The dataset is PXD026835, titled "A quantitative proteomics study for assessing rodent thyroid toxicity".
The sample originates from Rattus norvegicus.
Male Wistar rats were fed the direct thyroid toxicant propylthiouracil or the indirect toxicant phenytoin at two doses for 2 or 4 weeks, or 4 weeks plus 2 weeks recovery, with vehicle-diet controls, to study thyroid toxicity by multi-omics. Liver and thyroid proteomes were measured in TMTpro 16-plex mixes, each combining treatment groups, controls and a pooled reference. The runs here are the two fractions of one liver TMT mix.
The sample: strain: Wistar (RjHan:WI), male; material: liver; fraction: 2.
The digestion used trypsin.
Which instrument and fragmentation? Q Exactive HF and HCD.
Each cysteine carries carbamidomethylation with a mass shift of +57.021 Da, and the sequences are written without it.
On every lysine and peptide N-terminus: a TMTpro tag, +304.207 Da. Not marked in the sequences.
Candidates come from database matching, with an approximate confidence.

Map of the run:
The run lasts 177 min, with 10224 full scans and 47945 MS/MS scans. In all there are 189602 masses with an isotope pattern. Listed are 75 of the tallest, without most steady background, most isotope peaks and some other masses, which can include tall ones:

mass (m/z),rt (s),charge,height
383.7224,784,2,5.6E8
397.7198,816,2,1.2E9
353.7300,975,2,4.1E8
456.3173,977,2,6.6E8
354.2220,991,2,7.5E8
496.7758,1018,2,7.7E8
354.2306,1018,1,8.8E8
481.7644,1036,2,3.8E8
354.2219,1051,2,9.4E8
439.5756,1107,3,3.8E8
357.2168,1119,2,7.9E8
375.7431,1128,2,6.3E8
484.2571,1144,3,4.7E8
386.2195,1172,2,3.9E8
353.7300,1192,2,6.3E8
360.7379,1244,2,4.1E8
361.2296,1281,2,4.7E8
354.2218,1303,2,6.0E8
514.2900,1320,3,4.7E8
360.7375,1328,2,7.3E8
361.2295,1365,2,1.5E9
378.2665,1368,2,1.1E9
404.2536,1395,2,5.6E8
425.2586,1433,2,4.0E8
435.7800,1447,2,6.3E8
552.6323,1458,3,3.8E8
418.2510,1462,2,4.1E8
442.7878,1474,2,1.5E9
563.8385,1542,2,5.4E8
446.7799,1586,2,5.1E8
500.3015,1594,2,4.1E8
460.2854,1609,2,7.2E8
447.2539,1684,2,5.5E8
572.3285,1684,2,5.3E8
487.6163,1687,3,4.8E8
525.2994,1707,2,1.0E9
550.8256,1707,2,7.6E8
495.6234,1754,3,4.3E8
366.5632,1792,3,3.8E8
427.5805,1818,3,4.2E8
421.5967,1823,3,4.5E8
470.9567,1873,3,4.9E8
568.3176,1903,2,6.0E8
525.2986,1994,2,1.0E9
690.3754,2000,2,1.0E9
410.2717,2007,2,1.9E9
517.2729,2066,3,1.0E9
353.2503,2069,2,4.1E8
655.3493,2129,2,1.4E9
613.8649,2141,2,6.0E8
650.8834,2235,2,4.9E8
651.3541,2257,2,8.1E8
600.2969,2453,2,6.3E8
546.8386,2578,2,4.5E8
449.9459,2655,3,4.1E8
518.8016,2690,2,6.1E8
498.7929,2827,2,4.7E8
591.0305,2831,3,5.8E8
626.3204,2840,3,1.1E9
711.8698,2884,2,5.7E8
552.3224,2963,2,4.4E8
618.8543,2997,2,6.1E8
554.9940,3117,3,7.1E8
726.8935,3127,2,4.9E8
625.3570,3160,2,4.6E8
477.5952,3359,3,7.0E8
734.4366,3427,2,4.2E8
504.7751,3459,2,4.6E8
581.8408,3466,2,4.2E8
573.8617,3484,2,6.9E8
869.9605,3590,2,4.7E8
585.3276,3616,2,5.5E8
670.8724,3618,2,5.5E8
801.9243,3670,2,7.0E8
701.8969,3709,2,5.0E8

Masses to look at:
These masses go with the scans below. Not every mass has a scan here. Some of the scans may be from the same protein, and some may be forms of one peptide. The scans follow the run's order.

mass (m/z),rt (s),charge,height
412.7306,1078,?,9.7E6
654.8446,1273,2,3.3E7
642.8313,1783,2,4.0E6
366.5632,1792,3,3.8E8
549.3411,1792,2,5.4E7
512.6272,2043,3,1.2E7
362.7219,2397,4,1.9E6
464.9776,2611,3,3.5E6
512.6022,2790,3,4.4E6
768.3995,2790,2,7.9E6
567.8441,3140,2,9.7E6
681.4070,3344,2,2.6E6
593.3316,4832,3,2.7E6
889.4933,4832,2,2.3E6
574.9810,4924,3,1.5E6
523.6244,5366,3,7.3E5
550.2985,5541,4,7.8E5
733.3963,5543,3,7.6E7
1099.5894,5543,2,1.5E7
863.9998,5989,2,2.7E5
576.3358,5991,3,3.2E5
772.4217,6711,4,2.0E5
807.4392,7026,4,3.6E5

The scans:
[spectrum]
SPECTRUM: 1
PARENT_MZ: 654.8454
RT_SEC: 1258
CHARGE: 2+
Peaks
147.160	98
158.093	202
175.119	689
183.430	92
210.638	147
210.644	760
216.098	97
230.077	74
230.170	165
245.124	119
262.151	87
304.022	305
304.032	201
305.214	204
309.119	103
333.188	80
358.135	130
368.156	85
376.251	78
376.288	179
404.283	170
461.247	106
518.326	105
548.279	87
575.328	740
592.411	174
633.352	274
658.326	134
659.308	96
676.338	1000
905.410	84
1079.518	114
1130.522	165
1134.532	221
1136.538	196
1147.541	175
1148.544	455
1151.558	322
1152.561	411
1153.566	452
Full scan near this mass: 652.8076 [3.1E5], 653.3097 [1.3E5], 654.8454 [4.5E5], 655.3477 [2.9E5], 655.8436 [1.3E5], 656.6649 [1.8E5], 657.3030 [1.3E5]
Putative peptide: VNDQSQASR
Estimated probability: 99%
Peak annotations: 175.119 [y1]; 262.151 [y2]; 333.188 [y3]; 461.247 [y4]; 548.279 [y5]; 676.338 [y6]; 905.410 [y8]; 404.283 [b1]; 518.326 [b2]; 633.352 [b3]; 158.093 [y1-NH3]; 245.124 [y2-NH3]; 658.326 [y6-H2O]; 659.308 [y6-NH3]; 376.288 [a1]; 358.135 [int NDQ]; 305.214 [intact tag]

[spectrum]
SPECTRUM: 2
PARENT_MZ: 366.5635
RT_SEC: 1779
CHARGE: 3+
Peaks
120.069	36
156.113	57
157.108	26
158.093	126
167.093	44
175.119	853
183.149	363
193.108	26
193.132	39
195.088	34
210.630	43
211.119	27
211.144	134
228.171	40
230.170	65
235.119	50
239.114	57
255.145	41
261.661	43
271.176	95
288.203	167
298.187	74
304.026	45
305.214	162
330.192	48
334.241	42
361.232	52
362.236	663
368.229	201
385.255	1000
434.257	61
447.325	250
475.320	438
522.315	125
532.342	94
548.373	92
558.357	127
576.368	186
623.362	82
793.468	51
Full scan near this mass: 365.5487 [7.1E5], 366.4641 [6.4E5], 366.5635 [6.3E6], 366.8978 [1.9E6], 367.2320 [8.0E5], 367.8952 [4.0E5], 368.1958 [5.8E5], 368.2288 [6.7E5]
Putative peptide: GLTHPIR
Estimated probability: 99%
Peak annotations: 175.119 [y1]; 288.203 [y2]; 385.255 [y3]; 193.132 [y3++]; 522.315 [y4]; 261.661 [y4++]; 623.362 [y5]; 362.236 [b1]; 475.320 [b2]; 576.368 [b3]; 157.108 [y1-H2O]; 158.093 [y1-NH3]; 271.176 [y2-NH3]; 368.229 [y3-NH3]; 558.357 [b3-H2O]; 334.241 [a1]; 447.325 [a2]; 548.373 [a3]; 183.149 [int PI-CO]; 211.119 [int TH-CO]; 211.144 [int PI]; 235.119 [int HP]; 239.114 [int TH]; 305.214 [intact tag]

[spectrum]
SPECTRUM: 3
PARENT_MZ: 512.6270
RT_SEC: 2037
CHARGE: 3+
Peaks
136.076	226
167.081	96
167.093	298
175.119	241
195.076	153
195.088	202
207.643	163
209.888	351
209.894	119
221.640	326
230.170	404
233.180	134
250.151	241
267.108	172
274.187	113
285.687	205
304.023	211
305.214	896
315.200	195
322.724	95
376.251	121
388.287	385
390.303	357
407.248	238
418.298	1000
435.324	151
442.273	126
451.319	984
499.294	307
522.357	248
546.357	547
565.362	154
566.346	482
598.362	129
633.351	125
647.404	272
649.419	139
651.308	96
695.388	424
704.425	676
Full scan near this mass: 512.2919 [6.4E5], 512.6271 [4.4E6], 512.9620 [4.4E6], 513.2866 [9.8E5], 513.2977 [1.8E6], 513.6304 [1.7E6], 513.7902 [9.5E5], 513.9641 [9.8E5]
Putative peptide: LQTGHEDK
Estimated probability: 99%
Peak annotations: 451.319 [y1]; 566.346 [y2]; 695.388 [y3]; 418.298 [b1]; 546.357 [b2]; 647.404 [b3]; 704.425 [b4]; 390.303 [a1]; 167.093 [int GH-CO]; 195.088 [int GH]; 267.108 [int HE]; 305.214 [intact tag]

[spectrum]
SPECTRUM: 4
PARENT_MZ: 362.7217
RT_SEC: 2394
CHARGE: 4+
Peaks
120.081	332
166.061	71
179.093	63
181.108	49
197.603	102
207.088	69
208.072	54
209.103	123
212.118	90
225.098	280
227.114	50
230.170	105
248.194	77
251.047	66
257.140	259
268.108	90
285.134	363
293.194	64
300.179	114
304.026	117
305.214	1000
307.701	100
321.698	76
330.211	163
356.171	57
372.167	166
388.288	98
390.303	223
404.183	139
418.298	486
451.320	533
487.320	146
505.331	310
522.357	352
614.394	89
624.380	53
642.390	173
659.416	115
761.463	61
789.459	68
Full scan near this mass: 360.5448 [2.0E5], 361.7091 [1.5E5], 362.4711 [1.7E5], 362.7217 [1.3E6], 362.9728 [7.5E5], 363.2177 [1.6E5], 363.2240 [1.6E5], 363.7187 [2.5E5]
Putative peptide: LSHFHAK
Estimated probability: 99%
Peak annotations: 451.320 [y1]; 522.357 [y2]; 659.416 [y3]; 330.211 [y3++]; 418.298 [b1]; 505.331 [b2]; 642.390 [b3]; 321.698 [b3++]; 789.459 [b4]; 487.320 [b2-H2O]; 624.380 [b3-H2O]; 390.303 [a1]; 614.394 [a3]; 761.463 [a4]; 181.108 [int HA-CO]; 207.088 [int SH-H2O]; 209.103 [int HA]; 225.098 [int SH]; 257.140 [int HF-CO]; 285.134 [int HF]; 356.171 [int FHA]; 372.167 [int SHF]; 120.081 [imm(F)]; 305.214 [intact tag]

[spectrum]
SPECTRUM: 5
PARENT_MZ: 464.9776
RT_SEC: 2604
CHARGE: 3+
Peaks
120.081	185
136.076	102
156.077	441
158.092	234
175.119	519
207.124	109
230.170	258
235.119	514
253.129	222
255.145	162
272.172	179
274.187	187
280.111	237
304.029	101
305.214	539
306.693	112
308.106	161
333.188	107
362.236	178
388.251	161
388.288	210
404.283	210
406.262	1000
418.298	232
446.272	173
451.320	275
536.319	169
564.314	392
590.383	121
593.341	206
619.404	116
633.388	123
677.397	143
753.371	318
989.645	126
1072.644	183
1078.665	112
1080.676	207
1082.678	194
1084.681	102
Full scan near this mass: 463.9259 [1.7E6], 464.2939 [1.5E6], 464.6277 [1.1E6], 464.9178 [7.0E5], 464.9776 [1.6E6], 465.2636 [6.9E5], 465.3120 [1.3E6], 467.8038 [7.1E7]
Putative peptide: VTKLAPR
Estimated probability: 50%
Could also be: VVSVKPR (prob. 10%)
The evidence is split between these peptides.
Peak annotations for the leading candidate: 175.119 [y1]; 272.172 [y2]; 989.645 [y6]; 404.283 [b1]; 158.092 [y1-NH3]; 255.145 [y2-NH3]; 305.214 [intact tag]

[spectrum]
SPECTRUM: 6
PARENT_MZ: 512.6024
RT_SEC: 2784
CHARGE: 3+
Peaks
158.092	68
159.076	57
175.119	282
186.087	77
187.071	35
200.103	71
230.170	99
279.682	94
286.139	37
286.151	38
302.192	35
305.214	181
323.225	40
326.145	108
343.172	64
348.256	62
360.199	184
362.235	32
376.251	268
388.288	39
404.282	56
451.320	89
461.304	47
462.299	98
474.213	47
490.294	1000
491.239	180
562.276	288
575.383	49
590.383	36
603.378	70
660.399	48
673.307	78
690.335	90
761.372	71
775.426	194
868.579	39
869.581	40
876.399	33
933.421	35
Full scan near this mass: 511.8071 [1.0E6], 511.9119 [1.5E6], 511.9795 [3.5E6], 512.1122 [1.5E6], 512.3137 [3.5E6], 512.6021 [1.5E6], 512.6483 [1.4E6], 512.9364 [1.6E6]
Putative peptide: ANIGDAQAMGQR
Estimated probability: 99%
Peak annotations: 175.119 [y1]; 360.199 [y3]; 491.239 [y4]; 562.276 [y5]; 690.335 [y6]; 761.372 [y7]; 876.399 [y8]; 933.421 [y9]; 376.251 [b1]; 490.294 [b2]; 603.378 [b3]; 660.399 [b4]; 775.426 [b5]; 158.092 [y1-NH3]; 286.151 [y2-NH3]; 343.172 [y3-NH3]; 474.213 [y4-NH3]; 673.307 [y6-NH3]; 348.256 [a1]; 462.299 [a2]; 575.383 [a3]; 159.076 [int DA-CO]; 186.087 [int GQ]; 187.071 [int DA]; 200.103 [int AQ]; 286.139 [int IGD]; 305.214 [intact tag]

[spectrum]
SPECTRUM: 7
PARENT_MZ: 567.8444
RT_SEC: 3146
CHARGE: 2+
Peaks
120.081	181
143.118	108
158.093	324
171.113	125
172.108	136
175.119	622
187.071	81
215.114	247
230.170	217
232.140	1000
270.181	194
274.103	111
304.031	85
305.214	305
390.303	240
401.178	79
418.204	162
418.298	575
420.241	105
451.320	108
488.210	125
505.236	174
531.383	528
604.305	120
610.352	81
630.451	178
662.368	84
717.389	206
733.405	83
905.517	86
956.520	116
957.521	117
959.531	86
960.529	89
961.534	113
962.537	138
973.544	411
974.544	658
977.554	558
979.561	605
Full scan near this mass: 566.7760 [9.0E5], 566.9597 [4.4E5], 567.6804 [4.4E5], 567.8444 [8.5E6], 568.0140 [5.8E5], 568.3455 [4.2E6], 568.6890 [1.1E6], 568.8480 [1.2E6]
Putative peptide: LLVSGEGR
Estimated probability: 99%
Peak annotations: 175.119 [y1]; 232.140 [y2]; 418.204 [y4]; 505.236 [y5]; 604.305 [y6]; 717.389 [y7]; 418.298 [b1]; 531.383 [b2]; 630.451 [b3]; 158.093 [y1-NH3]; 215.114 [y2-NH3]; 401.178 [y4-NH3]; 488.210 [y5-NH3]; 390.303 [a1]; 187.071 [int GE]; 274.103 [int SGE]; 305.214 [intact tag]

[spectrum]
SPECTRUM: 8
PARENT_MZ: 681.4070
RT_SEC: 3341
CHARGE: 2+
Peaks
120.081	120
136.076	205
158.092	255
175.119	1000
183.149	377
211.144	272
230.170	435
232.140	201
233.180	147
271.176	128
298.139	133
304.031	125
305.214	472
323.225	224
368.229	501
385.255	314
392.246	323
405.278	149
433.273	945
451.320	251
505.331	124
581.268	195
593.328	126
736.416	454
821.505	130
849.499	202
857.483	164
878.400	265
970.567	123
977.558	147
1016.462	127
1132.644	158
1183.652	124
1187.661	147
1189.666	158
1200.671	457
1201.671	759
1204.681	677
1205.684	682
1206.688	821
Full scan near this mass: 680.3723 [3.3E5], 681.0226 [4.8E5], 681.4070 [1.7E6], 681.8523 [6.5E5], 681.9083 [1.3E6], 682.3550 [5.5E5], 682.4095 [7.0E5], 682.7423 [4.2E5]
Putative peptide: SISSGIQPIR
Estimated probability: 99%
Peak annotations: 175.119 [y1]; 385.255 [y3]; 857.483 [y8]; 970.567 [y9]; 392.246 [b1]; 505.331 [b2]; 736.416 [b5]; 849.499 [b6]; 977.558 [b7]; 158.092 [y1-NH3]; 271.176 [y2-NH3]; 368.229 [y3-NH3]; 821.505 [a6]; 305.214 [intact tag]

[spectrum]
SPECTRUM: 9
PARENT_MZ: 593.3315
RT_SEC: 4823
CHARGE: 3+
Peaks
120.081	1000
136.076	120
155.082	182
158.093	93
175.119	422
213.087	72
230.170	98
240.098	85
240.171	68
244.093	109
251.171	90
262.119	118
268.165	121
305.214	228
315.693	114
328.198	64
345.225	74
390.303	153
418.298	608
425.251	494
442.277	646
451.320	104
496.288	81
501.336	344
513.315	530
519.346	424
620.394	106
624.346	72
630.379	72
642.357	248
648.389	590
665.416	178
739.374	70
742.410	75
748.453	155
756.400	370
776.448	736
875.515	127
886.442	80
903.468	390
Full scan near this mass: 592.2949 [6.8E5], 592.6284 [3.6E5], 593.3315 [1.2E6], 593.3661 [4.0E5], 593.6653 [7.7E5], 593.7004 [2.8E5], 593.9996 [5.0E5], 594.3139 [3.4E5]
Putative peptide: LTEQVFNEAPGIR
Estimated probability: 99%
Peak annotations: 175.119 [y1]; 345.225 [y3]; 442.277 [y4]; 513.315 [y5]; 642.357 [y6]; 756.400 [y7]; 903.468 [y8]; 418.298 [b1]; 519.346 [b2]; 648.389 [b3]; 776.448 [b4]; 875.515 [b5]; 158.093 [y1-NH3]; 328.198 [y3-NH3]; 425.251 [y4-NH3]; 496.288 [y5-NH3]; 624.346 [y6-H2O]; 739.374 [y7-NH3]; 886.442 [y8-NH3]; 501.336 [b2-H2O]; 630.379 [b3-H2O]; 390.303 [a1]; 620.394 [a3]; 748.453 [a4]; 155.082 [int PG]; 244.093 [int NE]; 262.119 [int FN]; 268.165 [int PGI]; 120.081 [imm(F)]; 305.214 [intact tag]

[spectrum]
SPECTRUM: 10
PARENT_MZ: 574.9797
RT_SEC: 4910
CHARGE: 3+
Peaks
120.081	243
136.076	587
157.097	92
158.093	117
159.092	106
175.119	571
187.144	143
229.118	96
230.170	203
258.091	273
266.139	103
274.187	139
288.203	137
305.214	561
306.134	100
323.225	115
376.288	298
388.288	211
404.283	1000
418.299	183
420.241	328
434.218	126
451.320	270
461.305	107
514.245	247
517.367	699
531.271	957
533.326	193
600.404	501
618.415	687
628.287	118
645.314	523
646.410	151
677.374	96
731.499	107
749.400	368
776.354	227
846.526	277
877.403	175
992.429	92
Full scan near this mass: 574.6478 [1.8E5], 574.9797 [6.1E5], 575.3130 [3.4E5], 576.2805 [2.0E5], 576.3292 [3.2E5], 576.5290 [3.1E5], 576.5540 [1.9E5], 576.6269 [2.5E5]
Putative peptide: VLTLDTMNPCVR
Estimated probability: 99%
Peak annotations: 175.119 [y1]; 274.187 [y2]; 434.218 [y3]; 531.271 [y4]; 266.139 [y4++]; 645.314 [y5]; 776.354 [y6]; 877.403 [y7]; 992.429 [y8]; 404.283 [b1]; 517.367 [b2]; 618.415 [b3]; 731.499 [b4]; 846.526 [b5]; 158.093 [y1-NH3]; 514.245 [y4-NH3]; 628.287 [y5-NH3]; 600.404 [b3-H2O]; 376.288 [a1]; 229.118 [int LD]; 258.091 [int PC]; 305.214 [intact tag]

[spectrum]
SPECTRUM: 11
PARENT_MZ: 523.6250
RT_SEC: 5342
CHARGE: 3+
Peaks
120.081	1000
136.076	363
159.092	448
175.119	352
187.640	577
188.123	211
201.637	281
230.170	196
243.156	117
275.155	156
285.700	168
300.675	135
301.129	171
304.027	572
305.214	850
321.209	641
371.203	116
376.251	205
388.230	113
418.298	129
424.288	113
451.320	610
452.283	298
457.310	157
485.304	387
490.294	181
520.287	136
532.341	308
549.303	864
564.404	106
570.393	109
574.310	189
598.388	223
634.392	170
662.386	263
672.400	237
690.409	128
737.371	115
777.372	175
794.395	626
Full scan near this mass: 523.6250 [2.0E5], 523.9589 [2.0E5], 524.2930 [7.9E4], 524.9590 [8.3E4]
Putative peptide: PM[Oxidation]ILGYWNVR
Estimated probability: 99%
Peak annotations: 175.119 [y1]; 388.230 [y3]; 574.310 [y4]; 737.371 [y5]; 794.395 [y6]; 549.303 [b2]; 662.386 [b3]; 371.203 [y3-NH3]; 777.372 [y6-NH3]; 485.304 [b2-CH4SO]; 598.388 [b3-CH4SO]; 634.392 [a3]; 136.076 [imm(Y)]; 159.092 [imm(W)]; 305.214 [intact tag]

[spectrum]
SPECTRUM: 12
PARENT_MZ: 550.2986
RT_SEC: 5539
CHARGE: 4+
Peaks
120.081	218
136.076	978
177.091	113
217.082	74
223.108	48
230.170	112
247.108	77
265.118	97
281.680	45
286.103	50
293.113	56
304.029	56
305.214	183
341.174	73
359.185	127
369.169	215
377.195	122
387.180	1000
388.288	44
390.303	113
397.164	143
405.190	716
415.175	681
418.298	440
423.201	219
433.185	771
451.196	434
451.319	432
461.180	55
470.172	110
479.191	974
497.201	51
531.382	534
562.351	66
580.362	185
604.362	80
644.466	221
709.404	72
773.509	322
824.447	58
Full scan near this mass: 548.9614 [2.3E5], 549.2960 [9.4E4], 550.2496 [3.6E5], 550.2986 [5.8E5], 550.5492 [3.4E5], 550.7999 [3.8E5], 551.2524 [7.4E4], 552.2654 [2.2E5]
Putative peptide: LLLEYTDSSYEEK
Estimated probability: 99%
Peak annotations: 451.319 [y1]; 580.362 [y2]; 709.404 [y3]; 418.298 [b1]; 531.382 [b2]; 644.466 [b3]; 773.509 [b4]; 562.351 [y2-H2O]; 281.680 [y2-H2O++]; 390.303 [a1]; 136.076 [imm(Y)]; 305.214 [intact tag]

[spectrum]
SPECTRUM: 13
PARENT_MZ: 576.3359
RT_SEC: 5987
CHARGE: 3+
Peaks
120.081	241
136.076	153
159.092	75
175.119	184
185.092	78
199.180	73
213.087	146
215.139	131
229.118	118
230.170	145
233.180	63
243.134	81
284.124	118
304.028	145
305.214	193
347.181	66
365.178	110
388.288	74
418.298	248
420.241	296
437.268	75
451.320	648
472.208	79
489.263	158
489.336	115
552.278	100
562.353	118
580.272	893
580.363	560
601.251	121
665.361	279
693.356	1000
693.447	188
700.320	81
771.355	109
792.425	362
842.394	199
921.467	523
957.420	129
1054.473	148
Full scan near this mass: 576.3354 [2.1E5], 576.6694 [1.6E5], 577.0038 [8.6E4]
Putative peptide: DCLVELLEK
Estimated probability: 99%
Peak annotations: 451.320 [y1]; 580.363 [y2]; 693.447 [y3]; 420.241 [b1]; 580.272 [b2]; 693.356 [b3]; 792.425 [b4]; 921.467 [b5]; 562.353 [y2-H2O]; 552.278 [a2]; 665.361 [a3]; 215.139 [int EL-CO]; 229.118 [int VE]; 243.134 [int EL]; 305.214 [intact tag]

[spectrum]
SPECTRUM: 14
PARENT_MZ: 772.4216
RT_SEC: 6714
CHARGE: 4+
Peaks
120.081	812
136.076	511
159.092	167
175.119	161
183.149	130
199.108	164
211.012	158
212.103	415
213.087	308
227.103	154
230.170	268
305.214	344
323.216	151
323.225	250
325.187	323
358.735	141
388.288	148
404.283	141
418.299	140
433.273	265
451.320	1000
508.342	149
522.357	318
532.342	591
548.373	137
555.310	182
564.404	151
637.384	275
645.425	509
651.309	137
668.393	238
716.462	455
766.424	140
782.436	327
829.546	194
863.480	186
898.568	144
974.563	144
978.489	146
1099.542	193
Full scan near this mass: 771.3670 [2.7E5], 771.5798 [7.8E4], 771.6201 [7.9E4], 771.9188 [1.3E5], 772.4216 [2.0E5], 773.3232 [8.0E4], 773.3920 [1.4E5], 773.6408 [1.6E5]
Putative peptide: QVLALCVYPNLLSSPDFPEDAK at M+2
Estimated probability: 90%
Peak annotations: 451.320 [y1]; 522.357 [y2]; 637.384 [y3]; 766.424 [y4]; 863.480 [y5]; 433.273 [b1]; 532.342 [b2]; 645.425 [b3]; 716.462 [b4]; 829.546 [b5]; 199.108 [int PE-CO]; 212.103 [int PN]; 213.087 [int PD]; 227.103 [int PE]; 325.187 [int PNL]; 120.081 [imm(F)]; 136.076 [imm(Y)]; 305.214 [intact tag]

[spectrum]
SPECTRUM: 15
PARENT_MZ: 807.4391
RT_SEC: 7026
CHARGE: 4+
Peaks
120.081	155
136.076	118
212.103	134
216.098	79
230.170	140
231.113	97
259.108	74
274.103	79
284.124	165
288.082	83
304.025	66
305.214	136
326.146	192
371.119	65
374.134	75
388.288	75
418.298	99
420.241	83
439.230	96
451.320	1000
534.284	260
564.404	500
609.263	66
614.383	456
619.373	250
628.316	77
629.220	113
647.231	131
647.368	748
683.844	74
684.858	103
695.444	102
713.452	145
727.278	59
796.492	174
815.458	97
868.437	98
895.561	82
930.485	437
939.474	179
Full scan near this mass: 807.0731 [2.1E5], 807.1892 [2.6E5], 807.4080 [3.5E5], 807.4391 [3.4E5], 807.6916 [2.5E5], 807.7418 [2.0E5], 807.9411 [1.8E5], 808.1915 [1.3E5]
Putative peptide: DGGIPADPNNIFLSTGASDAIVTMLK at M+1
Estimated probability: 90%
Peak annotations: 451.320 [y1]; 564.404 [y2]; 695.444 [y3]; 796.492 [y4]; 895.561 [y5]; 420.241 [b1]; 534.284 [b3]; 647.368 [b4]; 815.458 [b6]; 930.485 [b7]; 619.373 [a4]; 212.103 [int PN]; 216.098 [int GAS]; 274.103 [int ASD]; 284.124 [int PAD]; 326.146 [int PNN]; 439.230 [int PNNI]; 609.263 [int PADPNN]; 120.081 [imm(F)]; 305.214 [intact tag]

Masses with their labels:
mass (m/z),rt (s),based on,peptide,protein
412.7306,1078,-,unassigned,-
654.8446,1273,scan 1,VNDQSQASR,Gpt
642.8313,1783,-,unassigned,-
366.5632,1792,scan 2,GLTHPIR,Gstm1
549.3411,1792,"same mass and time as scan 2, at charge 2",GLTHPIR,Gstm1
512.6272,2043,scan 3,LQTGHEDK,Stbd1
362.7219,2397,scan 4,LSHFHAK,Gpt
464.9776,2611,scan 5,VTKLAPR (only a guess),-
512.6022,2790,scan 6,ANIGDAQAMGQR,Gpt
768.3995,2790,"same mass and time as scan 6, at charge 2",ANIGDAQAMGQR,Gpt
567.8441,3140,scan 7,LLVSGEGR,Gpt
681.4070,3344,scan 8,SISSGIQPIR,Gpt
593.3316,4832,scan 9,LTEQVFNEAPGIR,Gpt
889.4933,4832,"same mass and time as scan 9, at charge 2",LTEQVFNEAPGIR,Gpt
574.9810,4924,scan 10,VLTLDTMNPCVR,Gpt
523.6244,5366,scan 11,PM[Oxidation]ILGYWNVR,Gstm1
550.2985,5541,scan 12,LLLEYTDSSYEEK,Gstm1 (or a close relative)
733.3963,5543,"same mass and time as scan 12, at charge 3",LLLEYTDSSYEEK,Gstm1 (or a close relative)
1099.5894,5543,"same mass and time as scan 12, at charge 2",LLLEYTDSSYEEK,Gstm1 (or a close relative)
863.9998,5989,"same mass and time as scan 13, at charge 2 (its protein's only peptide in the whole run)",DCLVELLEK,Qng1 (rests on one peptide)
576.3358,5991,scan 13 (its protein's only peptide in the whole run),DCLVELLEK,Qng1 (rests on one peptide)
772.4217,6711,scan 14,QVLALCVYPNLLSSPDFPEDAK at M+2,Gpt
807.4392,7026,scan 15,DGGIPADPNNIFLSTGASDAIVTMLK at M+1,Gpt

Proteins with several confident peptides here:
- Scans 1, 4, 6, 7, 8, 9, 10, 14 and 15: 9 peptides of Alanine aminotransferase 1 (Gpt, P25409). These scans cover residues 5-13, 20-31, 66-77, 84-105, 124-133, 144-177, 392-404 and 484-490 of its 496 residues.
- Scans 2, 11 and 12: 3 peptides of Glutathione S-transferase Mu 1 (Gstm1, P04905). These scans cover residues 2-31 of its 218 residues. 1 of the peptides could also come from a close relative.